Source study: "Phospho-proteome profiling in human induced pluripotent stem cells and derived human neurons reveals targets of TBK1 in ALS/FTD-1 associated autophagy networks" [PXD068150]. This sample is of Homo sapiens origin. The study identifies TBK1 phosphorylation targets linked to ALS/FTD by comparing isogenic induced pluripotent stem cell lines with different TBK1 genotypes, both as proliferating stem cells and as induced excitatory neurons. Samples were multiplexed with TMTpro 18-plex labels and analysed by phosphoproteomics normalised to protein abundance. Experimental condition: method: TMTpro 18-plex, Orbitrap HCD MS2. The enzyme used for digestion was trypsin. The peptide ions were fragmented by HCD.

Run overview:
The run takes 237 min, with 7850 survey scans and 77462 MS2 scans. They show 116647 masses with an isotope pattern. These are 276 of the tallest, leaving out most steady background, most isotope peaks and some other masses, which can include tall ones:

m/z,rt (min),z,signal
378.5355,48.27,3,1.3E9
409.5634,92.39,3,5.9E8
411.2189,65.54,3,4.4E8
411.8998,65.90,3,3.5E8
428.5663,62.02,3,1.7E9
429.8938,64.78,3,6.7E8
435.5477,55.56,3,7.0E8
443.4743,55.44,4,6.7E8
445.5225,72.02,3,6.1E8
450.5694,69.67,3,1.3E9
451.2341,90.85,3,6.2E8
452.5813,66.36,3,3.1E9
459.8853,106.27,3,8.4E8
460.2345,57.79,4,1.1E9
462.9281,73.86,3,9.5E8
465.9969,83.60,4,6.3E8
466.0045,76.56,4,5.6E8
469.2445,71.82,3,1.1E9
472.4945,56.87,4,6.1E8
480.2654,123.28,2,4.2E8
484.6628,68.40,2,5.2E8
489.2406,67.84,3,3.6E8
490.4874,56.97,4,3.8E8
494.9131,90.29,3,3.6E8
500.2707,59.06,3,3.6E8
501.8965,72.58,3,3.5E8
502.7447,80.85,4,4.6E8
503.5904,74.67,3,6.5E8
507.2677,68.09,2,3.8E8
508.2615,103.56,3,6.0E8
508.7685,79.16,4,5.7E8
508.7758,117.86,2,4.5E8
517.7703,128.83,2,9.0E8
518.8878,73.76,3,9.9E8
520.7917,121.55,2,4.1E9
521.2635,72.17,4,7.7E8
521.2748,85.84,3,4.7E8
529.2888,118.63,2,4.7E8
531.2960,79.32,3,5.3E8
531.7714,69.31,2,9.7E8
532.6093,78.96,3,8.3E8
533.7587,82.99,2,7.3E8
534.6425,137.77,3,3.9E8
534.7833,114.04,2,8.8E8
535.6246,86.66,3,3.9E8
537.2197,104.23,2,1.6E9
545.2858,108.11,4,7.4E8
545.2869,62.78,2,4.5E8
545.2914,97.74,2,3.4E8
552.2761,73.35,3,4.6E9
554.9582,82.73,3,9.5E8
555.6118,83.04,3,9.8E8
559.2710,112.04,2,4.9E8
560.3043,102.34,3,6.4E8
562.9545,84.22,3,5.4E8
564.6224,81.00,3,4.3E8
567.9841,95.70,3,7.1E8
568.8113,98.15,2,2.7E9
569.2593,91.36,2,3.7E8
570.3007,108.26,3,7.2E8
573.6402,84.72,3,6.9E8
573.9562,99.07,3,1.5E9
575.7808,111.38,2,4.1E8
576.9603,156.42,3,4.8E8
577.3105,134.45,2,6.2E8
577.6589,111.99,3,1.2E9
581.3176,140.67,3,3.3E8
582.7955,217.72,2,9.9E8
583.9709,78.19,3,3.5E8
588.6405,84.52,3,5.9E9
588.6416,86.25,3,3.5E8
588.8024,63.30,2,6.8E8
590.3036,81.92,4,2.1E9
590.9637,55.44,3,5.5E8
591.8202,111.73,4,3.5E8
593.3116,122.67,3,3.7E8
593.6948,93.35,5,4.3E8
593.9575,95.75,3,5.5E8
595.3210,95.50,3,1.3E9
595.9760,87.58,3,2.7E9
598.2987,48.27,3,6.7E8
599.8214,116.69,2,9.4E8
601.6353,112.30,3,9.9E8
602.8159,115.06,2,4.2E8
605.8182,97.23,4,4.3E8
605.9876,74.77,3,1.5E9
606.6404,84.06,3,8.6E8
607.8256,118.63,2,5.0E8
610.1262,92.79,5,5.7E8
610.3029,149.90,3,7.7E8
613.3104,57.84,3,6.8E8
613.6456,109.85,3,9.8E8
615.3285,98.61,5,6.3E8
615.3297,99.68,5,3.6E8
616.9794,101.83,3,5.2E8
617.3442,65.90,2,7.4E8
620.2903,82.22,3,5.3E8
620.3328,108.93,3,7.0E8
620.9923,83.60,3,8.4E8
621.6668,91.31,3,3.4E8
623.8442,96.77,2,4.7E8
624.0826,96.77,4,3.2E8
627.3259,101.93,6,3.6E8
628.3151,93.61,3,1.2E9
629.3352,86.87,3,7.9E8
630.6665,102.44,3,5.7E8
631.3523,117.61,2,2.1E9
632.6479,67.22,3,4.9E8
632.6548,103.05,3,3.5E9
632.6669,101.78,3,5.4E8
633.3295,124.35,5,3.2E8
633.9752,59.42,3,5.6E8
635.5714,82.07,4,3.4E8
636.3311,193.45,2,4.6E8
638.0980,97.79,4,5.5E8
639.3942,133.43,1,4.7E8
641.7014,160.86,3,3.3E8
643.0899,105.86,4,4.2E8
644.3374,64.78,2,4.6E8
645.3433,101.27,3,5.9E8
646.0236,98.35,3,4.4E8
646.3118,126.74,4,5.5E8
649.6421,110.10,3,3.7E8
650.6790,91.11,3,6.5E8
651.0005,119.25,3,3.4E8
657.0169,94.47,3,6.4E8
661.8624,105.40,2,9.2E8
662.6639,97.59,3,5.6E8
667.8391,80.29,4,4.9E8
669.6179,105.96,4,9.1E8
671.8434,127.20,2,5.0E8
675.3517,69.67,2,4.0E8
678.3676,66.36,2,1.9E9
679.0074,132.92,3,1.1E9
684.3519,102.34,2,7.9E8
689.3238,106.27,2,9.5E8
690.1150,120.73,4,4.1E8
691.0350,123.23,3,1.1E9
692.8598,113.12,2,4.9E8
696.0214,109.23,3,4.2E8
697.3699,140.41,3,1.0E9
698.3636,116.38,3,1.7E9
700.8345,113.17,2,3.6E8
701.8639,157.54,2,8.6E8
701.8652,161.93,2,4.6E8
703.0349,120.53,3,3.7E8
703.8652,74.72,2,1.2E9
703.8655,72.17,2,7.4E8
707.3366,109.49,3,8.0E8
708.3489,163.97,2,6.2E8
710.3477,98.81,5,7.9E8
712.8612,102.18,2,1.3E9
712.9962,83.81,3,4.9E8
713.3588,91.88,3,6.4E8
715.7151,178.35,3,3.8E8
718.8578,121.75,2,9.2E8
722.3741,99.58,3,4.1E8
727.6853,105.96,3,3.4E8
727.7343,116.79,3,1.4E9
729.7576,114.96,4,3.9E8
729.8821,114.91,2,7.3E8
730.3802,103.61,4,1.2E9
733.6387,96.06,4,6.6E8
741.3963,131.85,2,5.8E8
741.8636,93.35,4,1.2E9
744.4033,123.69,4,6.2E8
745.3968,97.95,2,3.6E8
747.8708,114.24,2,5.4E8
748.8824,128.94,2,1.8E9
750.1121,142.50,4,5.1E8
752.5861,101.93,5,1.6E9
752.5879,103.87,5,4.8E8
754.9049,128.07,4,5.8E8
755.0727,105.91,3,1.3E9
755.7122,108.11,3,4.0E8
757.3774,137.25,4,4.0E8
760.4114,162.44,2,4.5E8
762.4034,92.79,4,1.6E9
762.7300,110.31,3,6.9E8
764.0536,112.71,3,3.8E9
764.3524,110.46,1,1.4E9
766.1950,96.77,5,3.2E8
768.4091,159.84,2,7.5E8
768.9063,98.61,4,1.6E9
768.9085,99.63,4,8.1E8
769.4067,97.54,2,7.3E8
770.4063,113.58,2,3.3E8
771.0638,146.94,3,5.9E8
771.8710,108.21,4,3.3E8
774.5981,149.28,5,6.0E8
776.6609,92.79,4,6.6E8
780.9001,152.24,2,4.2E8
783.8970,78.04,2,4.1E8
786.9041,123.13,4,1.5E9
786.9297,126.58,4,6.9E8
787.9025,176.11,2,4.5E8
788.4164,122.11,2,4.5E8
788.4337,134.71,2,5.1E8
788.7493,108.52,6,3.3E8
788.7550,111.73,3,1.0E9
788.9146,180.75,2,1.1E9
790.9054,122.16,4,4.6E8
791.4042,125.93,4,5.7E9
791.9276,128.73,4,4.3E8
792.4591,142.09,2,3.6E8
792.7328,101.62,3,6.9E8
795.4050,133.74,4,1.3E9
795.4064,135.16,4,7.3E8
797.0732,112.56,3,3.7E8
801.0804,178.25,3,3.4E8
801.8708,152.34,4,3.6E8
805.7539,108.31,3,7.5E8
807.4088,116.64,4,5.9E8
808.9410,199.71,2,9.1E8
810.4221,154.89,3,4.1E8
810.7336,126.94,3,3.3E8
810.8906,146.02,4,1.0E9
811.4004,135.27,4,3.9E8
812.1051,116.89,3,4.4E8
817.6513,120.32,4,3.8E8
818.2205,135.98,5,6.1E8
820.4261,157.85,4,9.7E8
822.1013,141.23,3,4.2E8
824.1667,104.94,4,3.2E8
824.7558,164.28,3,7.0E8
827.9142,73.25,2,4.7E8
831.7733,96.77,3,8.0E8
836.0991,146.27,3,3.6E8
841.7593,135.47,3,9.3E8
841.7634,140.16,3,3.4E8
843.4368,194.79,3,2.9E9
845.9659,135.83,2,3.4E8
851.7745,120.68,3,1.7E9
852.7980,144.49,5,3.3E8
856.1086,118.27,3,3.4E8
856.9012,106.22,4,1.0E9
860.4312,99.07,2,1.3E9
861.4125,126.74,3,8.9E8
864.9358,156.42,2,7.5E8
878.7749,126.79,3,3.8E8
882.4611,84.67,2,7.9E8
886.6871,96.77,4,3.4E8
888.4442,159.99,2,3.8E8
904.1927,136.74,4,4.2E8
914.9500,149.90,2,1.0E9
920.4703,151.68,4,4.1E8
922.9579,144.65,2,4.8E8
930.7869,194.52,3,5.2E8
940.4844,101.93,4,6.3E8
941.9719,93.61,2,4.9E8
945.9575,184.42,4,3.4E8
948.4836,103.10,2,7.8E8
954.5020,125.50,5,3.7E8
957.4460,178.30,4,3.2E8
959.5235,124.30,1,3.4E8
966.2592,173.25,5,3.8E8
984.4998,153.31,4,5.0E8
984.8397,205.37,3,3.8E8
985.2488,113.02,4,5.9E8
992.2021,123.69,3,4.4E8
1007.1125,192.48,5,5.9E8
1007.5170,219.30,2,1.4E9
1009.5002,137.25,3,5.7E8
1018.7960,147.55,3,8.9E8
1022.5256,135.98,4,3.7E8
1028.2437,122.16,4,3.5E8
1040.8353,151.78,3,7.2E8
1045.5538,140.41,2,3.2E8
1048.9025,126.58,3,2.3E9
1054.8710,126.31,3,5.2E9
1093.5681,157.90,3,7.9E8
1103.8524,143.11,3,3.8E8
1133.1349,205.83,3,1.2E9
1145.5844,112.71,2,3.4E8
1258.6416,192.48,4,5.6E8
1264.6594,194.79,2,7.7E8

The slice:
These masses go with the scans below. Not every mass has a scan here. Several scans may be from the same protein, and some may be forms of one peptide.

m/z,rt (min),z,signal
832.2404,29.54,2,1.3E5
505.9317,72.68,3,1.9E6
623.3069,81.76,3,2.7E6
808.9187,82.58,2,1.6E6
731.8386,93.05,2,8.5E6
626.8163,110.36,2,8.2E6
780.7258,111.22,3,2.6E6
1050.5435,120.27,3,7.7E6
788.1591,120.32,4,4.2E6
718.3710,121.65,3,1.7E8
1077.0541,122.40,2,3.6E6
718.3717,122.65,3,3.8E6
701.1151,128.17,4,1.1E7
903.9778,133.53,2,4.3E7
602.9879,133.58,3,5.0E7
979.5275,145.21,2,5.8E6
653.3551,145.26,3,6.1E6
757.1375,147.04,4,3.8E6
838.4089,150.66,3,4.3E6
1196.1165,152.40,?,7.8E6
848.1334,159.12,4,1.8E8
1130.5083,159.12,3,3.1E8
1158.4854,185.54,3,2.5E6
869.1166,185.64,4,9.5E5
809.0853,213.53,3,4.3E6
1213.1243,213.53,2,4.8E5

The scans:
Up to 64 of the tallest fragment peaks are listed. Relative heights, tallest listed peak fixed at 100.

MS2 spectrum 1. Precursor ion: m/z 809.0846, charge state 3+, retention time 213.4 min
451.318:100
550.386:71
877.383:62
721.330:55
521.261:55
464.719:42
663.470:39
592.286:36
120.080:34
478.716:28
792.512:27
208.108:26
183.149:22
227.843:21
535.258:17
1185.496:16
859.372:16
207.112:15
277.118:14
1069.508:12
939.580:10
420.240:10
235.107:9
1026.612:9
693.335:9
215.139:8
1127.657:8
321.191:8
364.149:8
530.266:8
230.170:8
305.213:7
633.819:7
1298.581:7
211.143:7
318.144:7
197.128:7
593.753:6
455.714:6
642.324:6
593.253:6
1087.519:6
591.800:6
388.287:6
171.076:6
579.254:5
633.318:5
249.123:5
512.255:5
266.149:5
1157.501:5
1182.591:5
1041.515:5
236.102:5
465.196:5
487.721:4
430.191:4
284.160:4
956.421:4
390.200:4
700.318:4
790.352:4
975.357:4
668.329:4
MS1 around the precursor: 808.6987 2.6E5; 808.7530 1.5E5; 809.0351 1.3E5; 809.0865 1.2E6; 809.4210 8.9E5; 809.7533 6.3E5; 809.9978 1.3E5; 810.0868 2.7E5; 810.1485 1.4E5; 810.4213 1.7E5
Fragment annotation: 120.080 imm F, 183.149 internal PI-CO, 197.128 internal LT-H2O, 207.112 internal SF-CO, 211.143 internal PI, 215.139 internal LT, 235.107 internal SF, 249.123 internal FE-CO, 277.118 internal FE, 305.213 cleaved tag, 364.149 internal SFE, 390.200 internal FEL, 420.240 b1, 451.318 y1, 465.196 internal TSFE, 550.386 y2, 592.286 b3, 663.470 y3, 693.335 a4, 721.330 b4, 790.352 b5-H2O, 792.512 y4, 877.383 b6-H3PO4, 939.580 y5, 975.357 b6, 1026.612 y6, 1087.519 b8-H3PO4, 1127.657 y7, 1157.501 a8, 1185.496 b8, 1298.581 b9
Assignment: [TMTpro]-DGDESS[Phospho]PILTSFELVK[TMTpro]
Estimated confidence: leaning
Other possibilities: [TMTpro]-DGDES[Phospho]SPILTSFELVK[TMTpro] [doubtful]
These differ only in where the modification sits.
From: Phosphatidylinositol 3-kinase catalytic subunit type 3 (PIK3C3, Q8NEB9)

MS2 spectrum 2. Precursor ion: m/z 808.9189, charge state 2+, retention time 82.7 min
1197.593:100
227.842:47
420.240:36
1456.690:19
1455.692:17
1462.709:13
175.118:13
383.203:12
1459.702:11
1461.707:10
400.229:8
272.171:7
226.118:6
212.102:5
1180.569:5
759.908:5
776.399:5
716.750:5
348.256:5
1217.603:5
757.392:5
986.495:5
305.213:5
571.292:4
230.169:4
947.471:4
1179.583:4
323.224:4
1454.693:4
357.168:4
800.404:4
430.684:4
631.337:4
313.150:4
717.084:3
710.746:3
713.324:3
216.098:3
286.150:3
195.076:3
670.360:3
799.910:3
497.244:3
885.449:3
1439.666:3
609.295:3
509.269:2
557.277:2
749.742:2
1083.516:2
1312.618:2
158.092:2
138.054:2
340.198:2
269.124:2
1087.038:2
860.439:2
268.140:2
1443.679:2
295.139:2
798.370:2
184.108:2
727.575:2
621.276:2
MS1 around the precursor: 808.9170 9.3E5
Fragment annotation: 158.092 y1-NH3, 175.118 y1, 184.108 internal PN-CO, 212.102 internal PN, 216.098 internal NT, 226.118 internal PQ, 269.124 internal GNP, 286.150 y2-NH3, 295.139 internal PNT-H2O, 305.213 cleaved tag, 313.150 internal PNT, 383.203 y3-NH3, 400.229 y3, 420.240 b1, 497.244 y4-NH3, 571.292 y5, 631.337 b3, 670.360 y6, 757.392 y7, 799.910 parent-H2O++, 800.404 parent-NH3++, 860.439 b5, 885.449 y8, 947.471 b6, 986.495 y9, 1083.516 y10-NH3, 1179.583 y11-H2O, 1180.569 y11-NH3, 1197.593 y11, 1217.603 b9
Assignment: [TMTpro]-DPNTQSVGNPQR
Estimated confidence: confident
Other possibilities: -
From: GTPase Era, mitochondrial (ERAL1, O75616)

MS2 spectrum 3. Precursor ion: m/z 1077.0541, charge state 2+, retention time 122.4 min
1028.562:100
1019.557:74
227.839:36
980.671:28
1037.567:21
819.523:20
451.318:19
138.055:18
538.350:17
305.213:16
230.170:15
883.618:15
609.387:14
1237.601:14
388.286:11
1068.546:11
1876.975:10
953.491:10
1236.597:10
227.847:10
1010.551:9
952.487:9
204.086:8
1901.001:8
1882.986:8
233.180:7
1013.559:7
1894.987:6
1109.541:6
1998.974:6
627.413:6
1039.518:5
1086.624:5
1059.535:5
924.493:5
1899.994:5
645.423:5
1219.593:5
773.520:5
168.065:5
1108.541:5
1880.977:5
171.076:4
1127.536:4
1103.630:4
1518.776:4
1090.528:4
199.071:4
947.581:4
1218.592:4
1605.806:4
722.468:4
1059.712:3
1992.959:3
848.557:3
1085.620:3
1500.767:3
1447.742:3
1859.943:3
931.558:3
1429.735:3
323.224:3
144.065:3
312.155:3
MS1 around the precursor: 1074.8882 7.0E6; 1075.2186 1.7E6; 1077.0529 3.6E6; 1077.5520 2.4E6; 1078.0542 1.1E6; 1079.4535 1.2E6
Fragment annotation: 305.213 cleaved tag, 451.318 y1, 538.350 y2, 609.387 y3, 722.468 y4, 819.523 y5, 924.493 a6, 947.581 y6, 952.487 b6, 953.491 b6 isotope, 1039.518 b7, 1103.630 y8-H3PO4, 1108.541 b8-H3PO4, 1109.541 b8-H3PO4 isotope, 1236.597 b9-H3PO4, 1237.601 b9-H3PO4 isotope
Assignment: [Acetyl]-SESSSK[TMTpro]SS[Phospho]QPLASK[TMTpro]
Estimated confidence: confident
Other possibilities: -
From: High mobility group protein HMG-I/HMG-Y (HMGA1, P17096)

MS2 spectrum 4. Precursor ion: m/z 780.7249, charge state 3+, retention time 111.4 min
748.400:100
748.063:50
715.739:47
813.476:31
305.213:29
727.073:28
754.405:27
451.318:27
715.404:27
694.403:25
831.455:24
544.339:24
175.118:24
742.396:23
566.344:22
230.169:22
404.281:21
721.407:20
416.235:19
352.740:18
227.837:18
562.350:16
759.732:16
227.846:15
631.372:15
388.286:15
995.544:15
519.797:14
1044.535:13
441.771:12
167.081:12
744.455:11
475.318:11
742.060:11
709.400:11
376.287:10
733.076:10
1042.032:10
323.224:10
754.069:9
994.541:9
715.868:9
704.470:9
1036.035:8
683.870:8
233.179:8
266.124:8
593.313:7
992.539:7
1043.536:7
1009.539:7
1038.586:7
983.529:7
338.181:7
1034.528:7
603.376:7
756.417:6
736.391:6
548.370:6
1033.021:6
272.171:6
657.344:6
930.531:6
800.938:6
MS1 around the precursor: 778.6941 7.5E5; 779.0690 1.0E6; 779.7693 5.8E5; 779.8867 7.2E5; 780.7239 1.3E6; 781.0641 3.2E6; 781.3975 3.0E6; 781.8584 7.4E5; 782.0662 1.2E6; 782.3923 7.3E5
Fragment annotation: 175.118 y1, 305.213 cleaved tag, 352.740 y3++, 376.287 a1, 404.281 b1, 475.318 b2, 544.339 b3-H2O, 562.350 b3, 704.470 y3, 748.063 parent-H3PO4+++, 748.400 parent-H3PO4+++ isotope, 1034.528 b15-H3PO4++
Assignment: [TMTpro]-VASPSQGQVGS[Phospho]SS[Phospho]PK[TMTpro]R
Estimated confidence: doubtful
Other possibilities: [TMTpro]-VASPSQGQVGSS[Phospho]S[Phospho]PK[TMTpro]R [doubtful]; [TMTpro]-VAS[Phospho]PSQGQVGSSS[Phospho]PK[TMTpro]R [doubtful]; [TMTpro]-VASPS[Phospho]QGQVGSSS[Phospho]PK[TMTpro]R [doubtful]
These differ only in where the modification sits.
From: Plakophilin-4 (PKP4, Q99569), if the peptide is right

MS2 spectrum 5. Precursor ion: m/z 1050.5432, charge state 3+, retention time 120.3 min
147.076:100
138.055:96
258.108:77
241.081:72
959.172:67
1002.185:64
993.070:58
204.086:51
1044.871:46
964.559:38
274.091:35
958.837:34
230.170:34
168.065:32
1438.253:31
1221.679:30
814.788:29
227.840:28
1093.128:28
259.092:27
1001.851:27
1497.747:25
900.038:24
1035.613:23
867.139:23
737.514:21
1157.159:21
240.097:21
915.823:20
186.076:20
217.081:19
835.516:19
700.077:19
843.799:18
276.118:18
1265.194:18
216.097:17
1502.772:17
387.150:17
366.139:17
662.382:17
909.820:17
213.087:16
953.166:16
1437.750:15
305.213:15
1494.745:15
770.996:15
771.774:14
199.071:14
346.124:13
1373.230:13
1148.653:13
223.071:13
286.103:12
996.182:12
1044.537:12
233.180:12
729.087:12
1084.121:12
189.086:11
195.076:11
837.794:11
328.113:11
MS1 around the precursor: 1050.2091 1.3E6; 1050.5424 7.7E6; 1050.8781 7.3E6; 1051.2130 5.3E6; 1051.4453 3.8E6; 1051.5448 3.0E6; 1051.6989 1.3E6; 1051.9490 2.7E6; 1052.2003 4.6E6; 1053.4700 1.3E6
Fragment annotation: 147.076 y1, 258.108 y2-H2O, 259.092 y2-NH3, 276.118 y2, 305.213 cleaved tag, 328.113 internal SEE-H2O, 346.124 internal SEE, 387.150 y3-H2O, 737.514 b1, 770.996 b5++, 835.516 b6++, 900.038 b7++, 964.559 b8++, 993.070 b9++, 1044.537 parent-H2O+++, 1044.871 parent-NH3+++, 1084.121 b11-H2O++, 1093.128 b11++, 1148.653 b12-NH3++, 1157.159 b12++, 1221.679 b13++, 1265.194 b14++, 1373.230 b16++, 1437.750 b17++, 1438.253 b17++ isotope
Assignment: [TMTpro]-K[TMTpro]LEK[TMTpro]EEEEGISQESSEEEQ
Estimated confidence: confident
Other possibilities: -
From: High mobility group protein HMG-I/HMG-Y (HMGA1, P17096)

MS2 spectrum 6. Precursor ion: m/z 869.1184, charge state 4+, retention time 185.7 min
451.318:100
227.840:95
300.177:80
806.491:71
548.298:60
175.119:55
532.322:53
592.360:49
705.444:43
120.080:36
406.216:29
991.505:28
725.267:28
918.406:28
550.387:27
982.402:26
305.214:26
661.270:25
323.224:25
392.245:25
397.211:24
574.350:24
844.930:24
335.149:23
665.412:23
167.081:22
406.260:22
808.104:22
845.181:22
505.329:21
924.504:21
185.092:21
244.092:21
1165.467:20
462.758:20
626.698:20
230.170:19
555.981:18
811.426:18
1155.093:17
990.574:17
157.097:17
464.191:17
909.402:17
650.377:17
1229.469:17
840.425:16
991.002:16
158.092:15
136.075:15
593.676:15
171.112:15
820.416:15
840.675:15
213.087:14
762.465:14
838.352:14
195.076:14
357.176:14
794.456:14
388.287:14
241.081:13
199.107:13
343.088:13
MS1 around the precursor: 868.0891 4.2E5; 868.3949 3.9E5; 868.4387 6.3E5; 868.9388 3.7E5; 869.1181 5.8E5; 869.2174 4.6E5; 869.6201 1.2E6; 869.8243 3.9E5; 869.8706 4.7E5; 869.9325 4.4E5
Fragment annotation: 158.092 y1-NH3, 175.119 y1, 305.214 cleaved tag, 335.149 y2, 392.245 b1, 464.191 y3, 548.298 b3-H3PO4, 661.270 y5-CH4SO, 725.267 y5, 838.352 y6, 909.402 b6-H2O, 918.406 y8-CH4SO, 982.402 y8, 1165.467 y10-CH4SO, 1229.469 y10
Assignment: [TMTpro]-SSS[Phospho]PPSLLDQLQM[Oxidation]GC[Carbamidomethyl]DGASC[Carbamidomethyl]GSLNM[Oxidation]EC[Carbamidomethyl]R
Estimated confidence: leaning
Other possibilities: [TMTpro]-SS[Phospho]SPPSLLDQLQM[Oxidation]GC[Carbamidomethyl]DGASC[Carbamidomethyl]GSLNM[Oxidation]EC[Carbamidomethyl]R [doubtful]
These differ only in where the modification sits.
From: Peroxisome proliferator-activated receptor delta (PPARD, Q03181)

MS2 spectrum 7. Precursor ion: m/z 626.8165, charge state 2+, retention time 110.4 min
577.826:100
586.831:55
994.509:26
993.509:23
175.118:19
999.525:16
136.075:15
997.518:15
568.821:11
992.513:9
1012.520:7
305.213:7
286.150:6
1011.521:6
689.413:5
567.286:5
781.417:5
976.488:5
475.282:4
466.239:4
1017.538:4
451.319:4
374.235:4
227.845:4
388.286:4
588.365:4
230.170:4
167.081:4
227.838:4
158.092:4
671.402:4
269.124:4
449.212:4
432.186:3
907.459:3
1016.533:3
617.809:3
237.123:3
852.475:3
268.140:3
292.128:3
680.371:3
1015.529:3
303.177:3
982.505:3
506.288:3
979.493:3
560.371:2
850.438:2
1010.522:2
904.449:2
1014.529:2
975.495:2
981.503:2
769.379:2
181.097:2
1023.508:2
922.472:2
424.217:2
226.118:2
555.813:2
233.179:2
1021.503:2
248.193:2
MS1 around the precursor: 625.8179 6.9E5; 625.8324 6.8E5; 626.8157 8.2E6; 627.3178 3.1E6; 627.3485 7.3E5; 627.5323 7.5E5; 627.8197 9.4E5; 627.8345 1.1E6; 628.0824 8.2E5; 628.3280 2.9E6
Fragment annotation: 136.075 imm Y, 158.092 y1-NH3, 175.118 y1, 286.150 y2-NH3, 292.128 internal YQ, 303.177 y2, 305.213 cleaved tag, 449.212 y3-NH3, 466.239 y3, 475.282 b2-H3PO4, 567.286 y4, 577.826 parent-H3PO4++, 588.365 b3-H3PO4, 617.809 parent-H2O++, 680.371 y5, 689.413 b4-H3PO4, 769.379 b4-H2O, 781.417 y6, 852.475 b5-H3PO4
Assignment: [TMTpro]-S[Phospho]TLTYQR
Estimated confidence: confident
Other possibilities: -
From: Plakophilin-4 (PKP4, Q99569)

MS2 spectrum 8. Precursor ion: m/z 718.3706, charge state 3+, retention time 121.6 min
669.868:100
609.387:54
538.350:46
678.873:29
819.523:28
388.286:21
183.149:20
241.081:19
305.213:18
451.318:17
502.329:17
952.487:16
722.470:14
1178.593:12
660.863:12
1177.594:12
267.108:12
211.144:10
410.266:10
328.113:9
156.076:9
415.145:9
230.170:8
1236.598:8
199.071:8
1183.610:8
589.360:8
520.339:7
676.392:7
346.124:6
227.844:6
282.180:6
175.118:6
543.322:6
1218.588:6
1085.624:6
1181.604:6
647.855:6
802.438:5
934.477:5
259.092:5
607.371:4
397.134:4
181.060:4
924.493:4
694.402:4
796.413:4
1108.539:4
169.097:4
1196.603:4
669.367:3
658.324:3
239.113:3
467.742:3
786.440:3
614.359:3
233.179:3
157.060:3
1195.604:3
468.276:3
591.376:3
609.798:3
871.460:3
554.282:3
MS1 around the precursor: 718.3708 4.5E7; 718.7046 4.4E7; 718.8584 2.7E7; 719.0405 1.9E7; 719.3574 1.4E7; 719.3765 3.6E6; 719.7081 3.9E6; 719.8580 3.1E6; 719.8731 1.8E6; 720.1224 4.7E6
Fragment annotation: 241.081 b2-H2O, 259.092 b2, 282.180 internal PLA, 305.213 cleaved tag, 328.113 b3-H2O, 346.124 b3, 410.266 y5++, 415.145 b4-H2O, 451.318 y1, 467.742 b6-H2O++, 520.339 y2-H2O, 538.350 y2, 589.360 internal SSK[TMTpro]-H2O, 591.376 y3-H2O, 607.371 internal SSK[TMTpro], 609.387 y3, 694.402 internal SSSK[TMTpro], 722.470 y4, 819.523 y5, 924.493 a6, 934.477 b6-H2O, 952.487 b6, 1108.539 b8-H3PO4, 1183.610 y8-H2O, 1236.598 b9-H3PO4
Assignment: [Acetyl]-SESSSK[TMTpro]SS[Phospho]QPLASK[TMTpro]
Estimated confidence: tentative
Other possibilities: [Acetyl]-SESS[Phospho]SK[TMTpro]SSQPLASK[TMTpro] [doubtful]; [Acetyl]-SESSSK[TMTpro]S[Phospho]SQPLASK[TMTpro] [doubtful]; [Acetyl]-SESSS[Phospho]K[TMTpro]SSQPLASK[TMTpro] [doubtful]
These differ only in where the modification sits.
From: High mobility group protein HMG-I/HMG-Y (HMGA1, P17096)

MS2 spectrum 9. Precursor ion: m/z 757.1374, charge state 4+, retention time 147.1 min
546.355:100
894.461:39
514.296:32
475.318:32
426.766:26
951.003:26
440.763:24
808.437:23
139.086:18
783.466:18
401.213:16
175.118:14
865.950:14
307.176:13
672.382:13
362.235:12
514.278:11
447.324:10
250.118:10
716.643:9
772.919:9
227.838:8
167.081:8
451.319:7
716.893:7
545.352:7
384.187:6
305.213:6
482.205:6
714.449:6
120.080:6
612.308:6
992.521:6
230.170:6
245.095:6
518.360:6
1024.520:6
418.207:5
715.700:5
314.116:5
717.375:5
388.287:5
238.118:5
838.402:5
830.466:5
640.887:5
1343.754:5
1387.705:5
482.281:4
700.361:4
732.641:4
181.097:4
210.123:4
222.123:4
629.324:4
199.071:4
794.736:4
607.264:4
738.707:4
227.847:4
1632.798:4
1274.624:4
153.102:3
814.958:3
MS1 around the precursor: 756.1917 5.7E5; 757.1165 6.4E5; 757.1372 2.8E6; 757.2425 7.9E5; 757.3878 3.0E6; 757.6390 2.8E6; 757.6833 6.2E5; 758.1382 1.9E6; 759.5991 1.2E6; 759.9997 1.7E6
Fragment annotation: 120.080 imm F, 175.118 y1, 305.213 cleaved tag, 607.264 y11++, 612.308 y6, 640.887 b6++, 732.641 parent-H3PO4++++, 814.958 b9++, 838.402 y8
Assignment: [TMTpro]-K[TMTpro]TLEAEFNSPSPPT[Phospho]PEPGEGPR
Estimated confidence: doubtful
Other possibilities: -
From: Shootin-1 (SHTN1, A0MZ66), if the peptide is right

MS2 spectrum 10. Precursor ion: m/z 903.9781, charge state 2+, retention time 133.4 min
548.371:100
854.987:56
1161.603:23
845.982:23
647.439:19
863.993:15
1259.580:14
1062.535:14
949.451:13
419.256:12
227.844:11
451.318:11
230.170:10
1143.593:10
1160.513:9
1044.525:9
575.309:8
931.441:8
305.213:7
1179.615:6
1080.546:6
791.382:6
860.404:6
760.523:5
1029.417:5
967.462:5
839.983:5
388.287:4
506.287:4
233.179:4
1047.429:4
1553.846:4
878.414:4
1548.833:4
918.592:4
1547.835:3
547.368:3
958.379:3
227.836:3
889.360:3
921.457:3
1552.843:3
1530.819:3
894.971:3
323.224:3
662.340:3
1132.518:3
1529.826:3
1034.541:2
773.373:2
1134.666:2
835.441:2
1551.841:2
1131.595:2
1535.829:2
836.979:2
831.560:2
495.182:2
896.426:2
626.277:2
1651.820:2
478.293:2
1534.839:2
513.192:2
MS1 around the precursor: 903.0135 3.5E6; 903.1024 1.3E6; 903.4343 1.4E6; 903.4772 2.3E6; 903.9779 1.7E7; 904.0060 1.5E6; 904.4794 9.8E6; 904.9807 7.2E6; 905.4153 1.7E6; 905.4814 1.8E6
Fragment annotation: 305.213 cleaved tag, 419.256 b1, 451.318 y1, 478.293 a2, 506.287 b2, 548.371 y2, 575.309 b3-H3PO4, 647.439 y3, 662.340 b4-H3PO4, 760.523 y4, 791.382 b5-H3PO4, 831.560 y5, 854.987 parent-H3PO4++, 878.414 b6-H3PO4, 889.360 b5, 894.971 parent-H2O++, 918.592 y6, 949.451 b7-H3PO4, 958.379 b6-H2O, 1029.417 b7-H2O, 1047.429 b7, 1062.535 b8-H3PO4, 1132.518 a8, 1134.666 y8, 1160.513 b8, 1161.603 b9-H3PO4, 1259.580 b9
Assignment: [TMTpro]-NSS[Phospho]SESAIVPK[TMTpro]
Estimated confidence: fairly confident
Other possibilities: -
From: Intermembrane lipid transfer protein VPS13D (VPS13D, Q5THJ4)

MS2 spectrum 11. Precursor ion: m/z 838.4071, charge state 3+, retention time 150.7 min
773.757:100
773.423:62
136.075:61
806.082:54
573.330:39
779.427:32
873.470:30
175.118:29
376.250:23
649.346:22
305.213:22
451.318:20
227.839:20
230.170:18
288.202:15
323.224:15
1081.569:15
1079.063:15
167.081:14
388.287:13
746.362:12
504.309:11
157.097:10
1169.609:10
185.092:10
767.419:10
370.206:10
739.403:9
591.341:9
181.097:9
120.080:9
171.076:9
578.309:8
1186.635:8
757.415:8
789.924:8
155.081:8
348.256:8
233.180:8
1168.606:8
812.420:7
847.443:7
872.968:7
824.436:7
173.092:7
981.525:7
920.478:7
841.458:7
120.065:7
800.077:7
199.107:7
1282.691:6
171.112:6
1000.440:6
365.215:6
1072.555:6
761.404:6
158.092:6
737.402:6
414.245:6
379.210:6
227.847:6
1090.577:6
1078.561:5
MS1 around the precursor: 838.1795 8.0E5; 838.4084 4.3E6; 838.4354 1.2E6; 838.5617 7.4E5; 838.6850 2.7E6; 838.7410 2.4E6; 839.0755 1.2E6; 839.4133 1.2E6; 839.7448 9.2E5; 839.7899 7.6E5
Fragment annotation: 136.075 imm Y, 158.092 y1-NH3, 175.118 y1, 288.202 y2, 305.213 cleaved tag, 348.256 a1, 376.250 b1, 414.245 y4-H3PO4, 504.309 b2, 573.330 b3-H3PO4, 757.415 b5-H3PO4, 824.436 y16-H3PO4++, 841.458 y8-H3PO4, 872.968 y17-H3PO4++, 920.478 b6-H3PO4, 1000.440 b6-H2O
Assignment: [TMTpro]-AQS[Phospho]PSYVISTGVSPSRGS[Phospho]LR
Estimated confidence: leaning
Other possibilities: [TMTpro]-AQS[Phospho]PSYVISTGVS[Phospho]PSRGSLR [doubtful]; [TMTpro]-AQS[Phospho]PSYVISTGVSPS[Phospho]RGSLR [doubtful]
These differ only in where the modification sits.
From: Plakophilin-4 (PKP4, Q99569)

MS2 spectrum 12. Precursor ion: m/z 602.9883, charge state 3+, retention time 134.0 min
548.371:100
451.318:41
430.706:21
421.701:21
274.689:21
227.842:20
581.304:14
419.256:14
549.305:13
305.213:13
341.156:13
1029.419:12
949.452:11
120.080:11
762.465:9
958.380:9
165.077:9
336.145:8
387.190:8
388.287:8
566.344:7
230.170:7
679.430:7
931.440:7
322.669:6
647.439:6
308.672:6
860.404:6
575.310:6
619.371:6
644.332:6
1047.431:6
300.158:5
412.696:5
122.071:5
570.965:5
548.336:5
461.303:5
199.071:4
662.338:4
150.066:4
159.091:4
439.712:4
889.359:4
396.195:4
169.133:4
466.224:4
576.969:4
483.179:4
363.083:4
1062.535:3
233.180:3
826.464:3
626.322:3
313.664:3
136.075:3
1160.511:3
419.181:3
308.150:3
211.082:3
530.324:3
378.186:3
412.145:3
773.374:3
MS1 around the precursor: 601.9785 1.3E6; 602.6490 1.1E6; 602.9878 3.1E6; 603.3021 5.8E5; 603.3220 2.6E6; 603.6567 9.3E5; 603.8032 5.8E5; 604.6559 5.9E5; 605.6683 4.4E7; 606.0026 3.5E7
Fragment annotation: 274.689 y2++, 305.213 cleaved tag, 419.256 b1, 451.318 y1, 548.371 y2, 575.310 b3-H3PO4, 647.439 y3, 662.338 b4-H3PO4, 889.359 b5, 949.452 b7-H3PO4, 958.380 b6-H2O, 1029.419 b7-H2O, 1047.431 b7, 1062.535 b8-H3PO4, 1160.511 b8
Assignment: [TMTpro]-NSS[Phospho]SESAIVPK[TMTpro]
Estimated confidence: tentative
Other possibilities: [TMTpro]-NS[Phospho]SSESAIVPK[TMTpro] [doubtful]; [TMTpro]-NSSS[Phospho]ESAIVPK[TMTpro] [doubtful]
These differ only in where the modification sits.
From: Intermembrane lipid transfer protein VPS13D (VPS13D, Q5THJ4)

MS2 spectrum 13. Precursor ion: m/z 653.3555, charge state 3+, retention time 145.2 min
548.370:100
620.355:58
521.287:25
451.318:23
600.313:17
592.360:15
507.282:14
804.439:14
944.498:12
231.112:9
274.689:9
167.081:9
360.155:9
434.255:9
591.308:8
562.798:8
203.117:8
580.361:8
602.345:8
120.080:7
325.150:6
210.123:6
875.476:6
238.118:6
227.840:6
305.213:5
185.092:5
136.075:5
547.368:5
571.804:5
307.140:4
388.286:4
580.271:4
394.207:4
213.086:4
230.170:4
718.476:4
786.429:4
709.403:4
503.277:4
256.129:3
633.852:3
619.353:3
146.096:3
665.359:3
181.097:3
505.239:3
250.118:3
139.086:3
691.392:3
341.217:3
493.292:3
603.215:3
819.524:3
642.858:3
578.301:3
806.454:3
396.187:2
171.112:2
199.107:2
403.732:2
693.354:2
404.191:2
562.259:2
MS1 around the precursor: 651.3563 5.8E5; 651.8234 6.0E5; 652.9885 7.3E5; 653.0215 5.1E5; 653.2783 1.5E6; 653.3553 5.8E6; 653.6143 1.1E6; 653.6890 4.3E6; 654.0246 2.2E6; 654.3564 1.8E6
Fragment annotation: 167.081 internal PS-H2O, 171.112 internal GI, 181.097 internal PT-H2O, 185.092 internal PS, 199.107 internal PT, 238.118 internal PSA-H2O, 256.129 internal PSA, 274.689 y2++, 305.213 cleaved tag, 434.255 b1, 451.318 y1, 493.292 a2, 503.277 b2-H2O, 521.287 b2, 548.370 y2, 592.360 a3, 602.345 b3-H2O, 620.355 b3, 718.476 y4, 786.429 b5-H2O, 804.439 b5, 819.524 y5, 875.476 b6, 944.498 b7-H3PO4
Assignment: [TMTpro]-ESVPSAS[Phospho]PTGIPK[TMTpro]
Estimated confidence: confident
Other possibilities: -
From: Intermembrane lipid transfer protein VPS13D (VPS13D, Q5THJ4)

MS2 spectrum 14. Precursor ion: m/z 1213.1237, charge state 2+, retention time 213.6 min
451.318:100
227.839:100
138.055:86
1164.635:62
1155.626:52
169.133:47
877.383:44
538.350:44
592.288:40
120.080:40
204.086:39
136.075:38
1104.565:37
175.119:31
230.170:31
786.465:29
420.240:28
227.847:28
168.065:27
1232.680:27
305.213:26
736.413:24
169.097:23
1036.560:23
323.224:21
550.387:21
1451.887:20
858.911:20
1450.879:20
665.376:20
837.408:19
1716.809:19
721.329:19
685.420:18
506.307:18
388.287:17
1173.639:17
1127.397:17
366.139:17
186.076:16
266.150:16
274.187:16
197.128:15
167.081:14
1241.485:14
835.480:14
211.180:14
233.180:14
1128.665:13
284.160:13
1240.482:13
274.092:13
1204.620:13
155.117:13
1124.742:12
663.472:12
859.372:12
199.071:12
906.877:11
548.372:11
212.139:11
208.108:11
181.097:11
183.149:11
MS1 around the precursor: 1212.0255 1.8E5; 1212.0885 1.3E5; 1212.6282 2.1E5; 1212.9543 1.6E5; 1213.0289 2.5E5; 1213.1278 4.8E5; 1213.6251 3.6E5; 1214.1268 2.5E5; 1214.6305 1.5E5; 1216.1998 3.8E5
Fragment annotation: 120.080 imm F, 305.213 cleaved tag, 420.240 b1, 451.318 y1, 550.387 y2, 592.288 b3, 663.472 y3, 721.329 b4, 877.383 b6-H3PO4, 1450.879 y10, 1451.887 y10 isotope
Assignment: [TMTpro]-DGDESS[Phospho]PILTSFELVK[TMTpro]
Estimated confidence: tentative
Other possibilities: [TMTpro]-DGDES[Phospho]SPILTSFELVK[TMTpro] [doubtful]
These differ only in where the modification sits.
From: Phosphatidylinositol 3-kinase catalytic subunit type 3 (PIK3C3, Q8NEB9)

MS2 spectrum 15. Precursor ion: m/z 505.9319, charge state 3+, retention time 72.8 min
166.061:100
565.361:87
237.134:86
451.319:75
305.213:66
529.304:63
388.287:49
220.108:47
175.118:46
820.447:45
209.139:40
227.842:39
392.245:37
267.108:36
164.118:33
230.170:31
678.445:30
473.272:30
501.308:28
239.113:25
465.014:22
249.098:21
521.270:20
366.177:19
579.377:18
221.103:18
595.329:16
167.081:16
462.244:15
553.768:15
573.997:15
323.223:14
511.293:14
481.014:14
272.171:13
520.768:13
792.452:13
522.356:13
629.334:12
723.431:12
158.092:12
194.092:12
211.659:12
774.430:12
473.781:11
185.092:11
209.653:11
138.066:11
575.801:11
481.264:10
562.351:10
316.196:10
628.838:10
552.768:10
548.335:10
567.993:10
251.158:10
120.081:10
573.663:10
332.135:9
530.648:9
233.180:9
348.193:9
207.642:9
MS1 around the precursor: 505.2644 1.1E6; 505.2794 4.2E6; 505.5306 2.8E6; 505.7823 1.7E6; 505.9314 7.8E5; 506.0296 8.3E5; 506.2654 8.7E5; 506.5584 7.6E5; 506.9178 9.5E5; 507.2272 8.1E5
Fragment annotation: 305.213 cleaved tag, 348.193 b4-H3PO4++, 392.245 b1, 451.319 y1, 473.272 parent-H3PO4+++, 501.308 a2, 511.293 b2-H2O, 522.356 y2, 529.304 b2, 553.768 y8-H2O++, 562.351 y3-NH3, 579.377 y3, 723.431 y5, 792.452 y6-H3PO4
Assignment: [TMTpro]-SHPS[Phospho]GSGAK[TMTpro]
Estimated confidence: confident
Other possibilities: -
From: Shootin-1 (SHTN1, A0MZ66)

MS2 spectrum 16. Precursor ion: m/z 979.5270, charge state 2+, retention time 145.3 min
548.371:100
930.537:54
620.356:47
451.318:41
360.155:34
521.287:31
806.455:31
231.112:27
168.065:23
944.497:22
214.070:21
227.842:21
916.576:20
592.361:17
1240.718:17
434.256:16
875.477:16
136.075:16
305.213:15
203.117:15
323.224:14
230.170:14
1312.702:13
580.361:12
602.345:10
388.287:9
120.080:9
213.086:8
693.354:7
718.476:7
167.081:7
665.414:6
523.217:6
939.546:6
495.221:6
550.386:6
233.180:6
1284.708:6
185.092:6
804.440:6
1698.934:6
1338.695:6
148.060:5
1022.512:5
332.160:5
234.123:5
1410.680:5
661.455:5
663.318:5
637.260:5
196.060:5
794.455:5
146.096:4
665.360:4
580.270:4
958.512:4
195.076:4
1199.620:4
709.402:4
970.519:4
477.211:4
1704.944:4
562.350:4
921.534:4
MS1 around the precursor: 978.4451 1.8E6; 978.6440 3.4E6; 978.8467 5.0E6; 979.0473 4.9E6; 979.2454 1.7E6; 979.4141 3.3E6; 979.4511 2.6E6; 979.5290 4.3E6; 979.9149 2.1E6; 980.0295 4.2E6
Same neutral mass as scan 13, at another charge and at about the same time. Shared peaks include scan 13's b1, b2, b3, b5, b6, y1, y2 and y4.
Fragment annotation: 167.081 internal PS-H2O, 185.092 internal PS, 305.213 cleaved tag, 434.256 b1, 451.318 y1, 521.287 b2, 548.371 y2, 592.361 a3, 602.345 b3-H2O, 620.356 b3, 661.455 y3, 718.476 y4, 804.440 b5, 875.477 b6, 916.576 y6, 930.537 parent-H3PO4++, 944.497 b7-H3PO4, 970.519 parent-H2O++, 1199.620 b10-H3PO4, 1240.718 y10-H3PO4, 1312.702 b11-H3PO4, 1338.695 y10, 1410.680 b11
Assignment: [TMTpro]-ESVPSAS[Phospho]PTGIPK[TMTpro]
Estimated confidence: confident
Other possibilities: -
From: Intermembrane lipid transfer protein VPS13D (VPS13D, Q5THJ4)

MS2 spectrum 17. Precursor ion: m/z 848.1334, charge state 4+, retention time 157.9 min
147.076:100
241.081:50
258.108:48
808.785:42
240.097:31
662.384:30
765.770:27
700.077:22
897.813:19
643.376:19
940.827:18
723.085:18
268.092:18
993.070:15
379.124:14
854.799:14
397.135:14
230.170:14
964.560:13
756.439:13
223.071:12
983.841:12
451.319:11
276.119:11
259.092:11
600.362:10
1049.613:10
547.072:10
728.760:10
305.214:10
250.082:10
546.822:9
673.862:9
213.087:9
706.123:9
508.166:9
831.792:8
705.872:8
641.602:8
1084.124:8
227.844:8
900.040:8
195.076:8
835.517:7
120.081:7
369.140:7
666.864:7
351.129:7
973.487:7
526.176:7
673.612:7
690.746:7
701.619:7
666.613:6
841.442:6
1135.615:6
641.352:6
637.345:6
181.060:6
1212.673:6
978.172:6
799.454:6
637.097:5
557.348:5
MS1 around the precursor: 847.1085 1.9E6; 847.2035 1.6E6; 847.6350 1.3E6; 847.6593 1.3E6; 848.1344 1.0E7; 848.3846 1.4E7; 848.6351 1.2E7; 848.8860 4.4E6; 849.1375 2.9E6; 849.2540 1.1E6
Compared with scan 5, the neutral mass is about 239.90 Da heavier. The peaks in common include scan 5's b6++, b7++, b8++, b9++, y1 and y2.
Fragment annotation: 147.076 y1, 258.108 y2-H2O, 259.092 y2-NH3, 276.119 y2, 305.214 cleaved tag, 557.348 b6+++, 600.362 b7+++, 643.376 b8+++, 662.384 b9+++, 700.077 b10+++, 835.517 b6++, 841.442 b13+++, 900.040 b7++, 964.560 b8++, 993.070 b9++, 1049.613 b10++, 1084.124 b11-H3PO4++, 1212.673 b13-H3PO4++
Assignment: [TMTpro]-K[TMTpro]LEK[TMTpro]EEEEGIS[Phospho]QES[Phospho]S[Phospho]EEEQ
Estimated confidence: confident
Other possibilities: -
From: High mobility group protein HMG-I/HMG-Y (HMGA1, P17096)

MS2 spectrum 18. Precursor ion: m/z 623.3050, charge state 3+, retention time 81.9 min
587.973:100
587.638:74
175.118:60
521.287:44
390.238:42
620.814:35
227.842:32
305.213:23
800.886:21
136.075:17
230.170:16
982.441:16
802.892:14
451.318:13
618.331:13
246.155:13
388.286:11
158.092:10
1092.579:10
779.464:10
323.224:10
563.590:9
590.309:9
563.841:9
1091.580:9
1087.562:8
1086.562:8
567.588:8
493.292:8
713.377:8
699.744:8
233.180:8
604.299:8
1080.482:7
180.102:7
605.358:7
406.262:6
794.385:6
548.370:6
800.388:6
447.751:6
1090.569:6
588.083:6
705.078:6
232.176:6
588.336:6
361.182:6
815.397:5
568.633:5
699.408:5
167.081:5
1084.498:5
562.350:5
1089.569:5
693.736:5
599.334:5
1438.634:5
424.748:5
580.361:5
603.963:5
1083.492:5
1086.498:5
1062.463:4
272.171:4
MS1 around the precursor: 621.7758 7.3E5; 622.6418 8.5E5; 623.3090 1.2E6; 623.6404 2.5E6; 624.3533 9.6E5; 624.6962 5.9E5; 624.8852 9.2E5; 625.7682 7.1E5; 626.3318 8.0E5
Fragment annotation: none
Assignment: none found

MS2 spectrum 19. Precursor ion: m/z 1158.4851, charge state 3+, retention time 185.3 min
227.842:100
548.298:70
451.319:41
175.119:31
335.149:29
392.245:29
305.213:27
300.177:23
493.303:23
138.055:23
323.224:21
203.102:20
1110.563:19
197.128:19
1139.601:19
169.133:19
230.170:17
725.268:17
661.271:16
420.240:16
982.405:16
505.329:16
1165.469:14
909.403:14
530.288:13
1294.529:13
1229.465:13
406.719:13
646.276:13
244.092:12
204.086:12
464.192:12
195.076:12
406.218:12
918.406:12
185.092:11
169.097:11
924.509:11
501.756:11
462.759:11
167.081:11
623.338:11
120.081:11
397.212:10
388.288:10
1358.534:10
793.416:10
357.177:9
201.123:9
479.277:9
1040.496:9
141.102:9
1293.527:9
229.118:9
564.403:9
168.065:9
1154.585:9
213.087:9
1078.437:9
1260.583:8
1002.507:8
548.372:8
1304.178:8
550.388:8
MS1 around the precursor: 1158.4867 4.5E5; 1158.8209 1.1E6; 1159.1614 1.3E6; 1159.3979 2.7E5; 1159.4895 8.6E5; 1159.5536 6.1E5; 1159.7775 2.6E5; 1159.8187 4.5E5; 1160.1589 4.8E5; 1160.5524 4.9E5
Fragment annotation: 175.119 y1, 244.092 internal DGA, 305.213 cleaved tag, 335.149 y2, 357.177 internal LDQ, 392.245 b1, 464.192 y3, 479.277 b2, 548.298 b3-H3PO4, 623.338 internal PPSLLD, 646.276 b3, 661.271 y5-CH4SO, 725.268 y5, 909.403 b6-H2O, 918.406 y8-CH4SO, 982.405 y8, 1040.496 b7, 1078.437 y9-CH4SO, 1165.469 y10-CH4SO, 1229.465 y10, 1293.527 y12-CH4SO, 1294.529 y12-CH4SO isotope
Assignment: [TMTpro]-SSS[Phospho]PPSLLDQLQM[Oxidation]GC[Carbamidomethyl]DGASC[Carbamidomethyl]GSLNM[Oxidation]EC[Carbamidomethyl]R
Estimated confidence: fairly confident
Other possibilities: -
From: Peroxisome proliferator-activated receptor delta (PPARD, Q03181)

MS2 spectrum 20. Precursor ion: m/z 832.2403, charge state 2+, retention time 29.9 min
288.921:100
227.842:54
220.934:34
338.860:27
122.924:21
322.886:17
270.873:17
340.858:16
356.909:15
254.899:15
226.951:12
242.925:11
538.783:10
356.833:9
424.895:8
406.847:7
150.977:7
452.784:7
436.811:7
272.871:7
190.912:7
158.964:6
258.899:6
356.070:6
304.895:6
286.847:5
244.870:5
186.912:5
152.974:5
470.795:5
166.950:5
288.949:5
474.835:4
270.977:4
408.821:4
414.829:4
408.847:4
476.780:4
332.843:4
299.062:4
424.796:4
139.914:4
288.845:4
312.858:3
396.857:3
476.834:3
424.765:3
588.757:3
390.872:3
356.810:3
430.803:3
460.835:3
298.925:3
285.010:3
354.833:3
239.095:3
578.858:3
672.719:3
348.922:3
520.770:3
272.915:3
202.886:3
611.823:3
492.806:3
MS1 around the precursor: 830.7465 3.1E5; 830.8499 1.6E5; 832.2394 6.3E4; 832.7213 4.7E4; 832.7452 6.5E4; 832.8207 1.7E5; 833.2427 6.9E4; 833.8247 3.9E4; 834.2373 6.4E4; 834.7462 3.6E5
Fragment annotation: none
Assignment: no peptide assigned

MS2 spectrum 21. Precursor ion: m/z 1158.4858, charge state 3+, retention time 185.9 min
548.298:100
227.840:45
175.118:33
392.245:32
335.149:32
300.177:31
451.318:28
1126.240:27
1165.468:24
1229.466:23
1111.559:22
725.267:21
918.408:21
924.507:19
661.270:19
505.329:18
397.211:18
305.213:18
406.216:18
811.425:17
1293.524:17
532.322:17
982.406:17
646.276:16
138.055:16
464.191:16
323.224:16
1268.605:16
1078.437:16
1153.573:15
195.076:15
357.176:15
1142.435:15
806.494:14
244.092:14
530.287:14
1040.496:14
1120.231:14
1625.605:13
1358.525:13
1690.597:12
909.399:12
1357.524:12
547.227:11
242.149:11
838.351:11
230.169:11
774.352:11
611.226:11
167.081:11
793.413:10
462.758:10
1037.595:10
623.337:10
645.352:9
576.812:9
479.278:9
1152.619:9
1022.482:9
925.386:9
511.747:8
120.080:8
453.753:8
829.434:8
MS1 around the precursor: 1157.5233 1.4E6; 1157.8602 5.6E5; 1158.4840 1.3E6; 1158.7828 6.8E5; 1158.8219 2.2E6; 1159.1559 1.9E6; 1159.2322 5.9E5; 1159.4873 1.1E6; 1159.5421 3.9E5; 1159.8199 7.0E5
Same precursor as scan 19. Recurring here: that scan's b3, b7, y1, y2, y3, y5, y8 and y10.
Fragment annotation: 175.118 y1, 244.092 internal DGA, 305.213 cleaved tag, 335.149 y2, 357.176 internal LDQ, 392.245 b1, 464.191 y3, 479.278 b2, 547.227 y4-CH4SO, 548.298 b3-H3PO4, 611.226 y4, 623.337 internal PPSLLD, 645.352 b4-H3PO4, 646.276 b3, 661.270 y5-CH4SO, 725.267 y5, 774.352 y6-CH4SO, 829.434 b6-H3PO4, 838.351 y6, 909.399 b6-H2O, 918.408 y8-CH4SO, 925.386 y7, 982.406 y8, 1022.482 b7-H2O, 1040.496 b7, 1078.437 y9-CH4SO, 1142.435 y9, 1153.573 b8, 1165.468 y10-CH4SO, 1229.466 y10, 1268.605 b9, 1293.524 y12-CH4SO, 1357.524 y12, 1358.525 y12 isotope, 1625.605 y15-CH4SO
Assignment: [TMTpro]-SSS[Phospho]PPSLLDQLQM[Oxidation]GC[Carbamidomethyl]DGASC[Carbamidomethyl]GSLNM[Oxidation]EC[Carbamidomethyl]R
Estimated confidence: confident
Other possibilities: -
From: Peroxisome proliferator-activated receptor delta (PPARD, Q03181)

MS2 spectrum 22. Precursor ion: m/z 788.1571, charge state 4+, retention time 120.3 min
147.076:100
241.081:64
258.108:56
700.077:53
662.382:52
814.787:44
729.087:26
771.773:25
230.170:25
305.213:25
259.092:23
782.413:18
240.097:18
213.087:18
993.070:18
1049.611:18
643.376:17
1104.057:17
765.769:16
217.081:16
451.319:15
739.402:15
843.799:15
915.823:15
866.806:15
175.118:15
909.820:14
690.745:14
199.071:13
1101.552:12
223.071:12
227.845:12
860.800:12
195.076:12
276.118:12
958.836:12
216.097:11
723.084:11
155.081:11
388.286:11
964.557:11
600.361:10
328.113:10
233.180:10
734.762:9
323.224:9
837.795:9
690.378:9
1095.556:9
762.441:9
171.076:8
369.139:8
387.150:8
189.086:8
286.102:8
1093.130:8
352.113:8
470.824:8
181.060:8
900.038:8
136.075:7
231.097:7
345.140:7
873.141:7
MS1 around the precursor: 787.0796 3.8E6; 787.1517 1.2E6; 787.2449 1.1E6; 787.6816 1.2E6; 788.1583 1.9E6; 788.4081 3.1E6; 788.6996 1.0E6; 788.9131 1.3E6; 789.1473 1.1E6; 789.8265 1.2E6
Same neutral mass as scan 5, in a different charge state and at about the same time. Recurring here: that scan's b7++, b8++, b9++, b11++, y1 and y2.
Fragment annotation: 147.076 y1, 189.086 internal ES-CO, 199.071 internal ES-H2O, 216.097 internal SQ, 217.081 internal ES, 258.108 y2-H2O, 259.092 y2-NH3, 276.118 y2, 305.213 cleaved tag, 345.140 internal SQE, 387.150 y3-H2O, 600.361 b7+++, 643.376 b8+++, 662.382 b9+++, 700.077 b10+++, 729.087 b11+++, 771.773 b12+++, 814.787 b13+++, 843.799 b14+++, 900.038 b7++, 915.823 b16+++, 958.836 b17+++, 964.557 b8++, 993.070 b9++, 1049.611 b10++, 1093.130 b11++
Assignment: [TMTpro]-K[TMTpro]LEK[TMTpro]EEEEGISQESSEEEQ
Estimated confidence: confident
Other possibilities: -
From: High mobility group protein HMG-I/HMG-Y (HMGA1, P17096)

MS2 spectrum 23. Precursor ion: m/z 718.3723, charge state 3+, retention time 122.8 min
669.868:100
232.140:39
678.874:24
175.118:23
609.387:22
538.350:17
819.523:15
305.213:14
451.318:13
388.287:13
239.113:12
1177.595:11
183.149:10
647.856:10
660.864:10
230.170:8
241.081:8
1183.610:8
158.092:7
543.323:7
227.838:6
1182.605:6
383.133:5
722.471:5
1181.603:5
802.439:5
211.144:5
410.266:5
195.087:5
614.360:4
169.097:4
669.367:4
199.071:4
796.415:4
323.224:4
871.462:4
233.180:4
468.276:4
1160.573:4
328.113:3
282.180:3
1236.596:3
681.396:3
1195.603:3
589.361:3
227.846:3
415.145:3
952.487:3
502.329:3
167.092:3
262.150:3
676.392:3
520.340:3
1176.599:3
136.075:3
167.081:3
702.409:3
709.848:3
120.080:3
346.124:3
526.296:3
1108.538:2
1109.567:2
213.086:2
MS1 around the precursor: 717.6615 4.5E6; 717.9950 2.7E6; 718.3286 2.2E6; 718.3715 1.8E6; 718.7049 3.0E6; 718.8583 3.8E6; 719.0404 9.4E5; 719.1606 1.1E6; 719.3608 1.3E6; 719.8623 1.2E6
Fragment annotation: 241.081 b2-H2O, 282.180 internal PLA, 305.213 cleaved tag, 328.113 b3-H2O, 346.124 b3, 410.266 y5++, 415.145 b4-H2O, 451.318 y1, 520.340 y2-H2O, 538.350 y2, 609.387 y3, 722.471 y4, 819.523 y5, 952.487 b6, 1108.538 b8-H3PO4, 1183.610 y8-H2O, 1236.596 b9-H3PO4
Assignment: [Acetyl]-SESSSK[TMTpro]S[Phospho]SQPLASK[TMTpro]
Estimated confidence: tentative
Other possibilities: [Acetyl]-SESSSK[TMTpro]SS[Phospho]QPLASK[TMTpro] [tentative]; [Acetyl]-SESS[Phospho]SK[TMTpro]SSQPLASK[TMTpro] [doubtful]
These differ only in where the modification sits.
From: High mobility group protein HMG-I/HMG-Y (HMGA1, P17096)

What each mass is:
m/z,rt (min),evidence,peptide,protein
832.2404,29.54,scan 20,unlabelled,-
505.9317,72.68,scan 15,[TMTpro]-SHPS[Phospho]GSGAK[TMTpro],SHTN1
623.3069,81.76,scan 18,unlabelled,-
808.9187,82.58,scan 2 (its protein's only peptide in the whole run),[TMTpro]-DPNTQSVGNPQR,ERAL1 (rests on one peptide)
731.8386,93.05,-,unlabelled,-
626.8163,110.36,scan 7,[TMTpro]-S[Phospho]TLTYQR,PKP4
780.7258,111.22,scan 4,[TMTpro]-VASPSQGQVGS[Phospho]SS[Phospho]PK[TMTpro]R (only a guess),"PKP4, if the peptide is right"
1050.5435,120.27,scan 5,[TMTpro]-K[TMTpro]LEK[TMTpro]EEEEGISQESSEEEQ,HMGA1
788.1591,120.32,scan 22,[TMTpro]-K[TMTpro]LEK[TMTpro]EEEEGISQESSEEEQ,HMGA1
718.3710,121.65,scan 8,[Acetyl]-SESSSK[TMTpro]SS[Phospho]QPLASK[TMTpro] (site uncertain),HMGA1
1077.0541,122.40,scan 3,[Acetyl]-SESSSK[TMTpro]SS[Phospho]QPLASK[TMTpro],HMGA1
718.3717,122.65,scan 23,[Acetyl]-SESSSK[TMTpro]S[Phospho]SQPLASK[TMTpro] (site uncertain),HMGA1
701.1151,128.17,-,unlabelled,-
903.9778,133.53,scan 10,[TMTpro]-NSS[Phospho]SESAIVPK[TMTpro],VPS13D
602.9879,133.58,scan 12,[TMTpro]-NSS[Phospho]SESAIVPK[TMTpro] (site uncertain),VPS13D
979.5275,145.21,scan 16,[TMTpro]-ESVPSAS[Phospho]PTGIPK[TMTpro],VPS13D
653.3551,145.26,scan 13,[TMTpro]-ESVPSAS[Phospho]PTGIPK[TMTpro],VPS13D
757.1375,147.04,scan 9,[TMTpro]-K[TMTpro]TLEAEFNSPSPPT[Phospho]PEPGEGPR (only a guess),"SHTN1, if the peptide is right"
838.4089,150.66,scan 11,[TMTpro]-AQS[Phospho]PSYVISTGVSPSRGS[Phospho]LR (site uncertain),PKP4
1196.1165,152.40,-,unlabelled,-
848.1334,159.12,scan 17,[TMTpro]-K[TMTpro]LEK[TMTpro]EEEEGIS[Phospho]QES[Phospho]S[Phospho]EEEQ,HMGA1
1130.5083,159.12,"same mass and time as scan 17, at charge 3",[TMTpro]-K[TMTpro]LEK[TMTpro]EEEEGIS[Phospho]QES[Phospho]S[Phospho]EEEQ,HMGA1
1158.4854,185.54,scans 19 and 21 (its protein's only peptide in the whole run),[TMTpro]-SSS[Phospho]PPSLLDQLQM[Oxidation]GC[Carbamidomethyl]DGASC[Carbamidomethyl]GSLNM[Oxidation]EC[Carbamidomethyl]R,PPARD (rests on one peptide)
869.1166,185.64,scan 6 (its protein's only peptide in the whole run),[TMTpro]-SSS[Phospho]PPSLLDQLQM[Oxidation]GC[Carbamidomethyl]DGASC[Carbamidomethyl]GSLNM[Oxidation]EC[Carbamidomethyl]R (site uncertain),PPARD (rests on one peptide)
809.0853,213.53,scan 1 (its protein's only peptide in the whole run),[TMTpro]-DGDESS[Phospho]PILTSFELVK[TMTpro] (site uncertain),PIK3C3 (rests on one peptide)
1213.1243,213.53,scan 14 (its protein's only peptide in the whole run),[TMTpro]-DGDESS[Phospho]PILTSFELVK[TMTpro] (site uncertain),PIK3C3 (rests on one peptide)

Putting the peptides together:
- Scans 3, 5, 8, 17, 22 and 23: 2 peptides of High mobility group protein HMG-I/HMG-Y (HMGA1, P17096). These scans cover residues 2-15 and 89-107 of its 107 residues.
- Scans 7 and 11: 2 peptides of Plakophilin-4 (PKP4, Q99569). These scans cover residues 219-238 and 461-467 of its 1192 residues. Scan 4 may belong here too.
- Scans 10, 12, 13 and 16: 2 peptides of Intermembrane lipid transfer protein VPS13D (VPS13D, Q5THJ4). These scans cover residues 2073-2085 and 2433-2443 of its 4388 residues.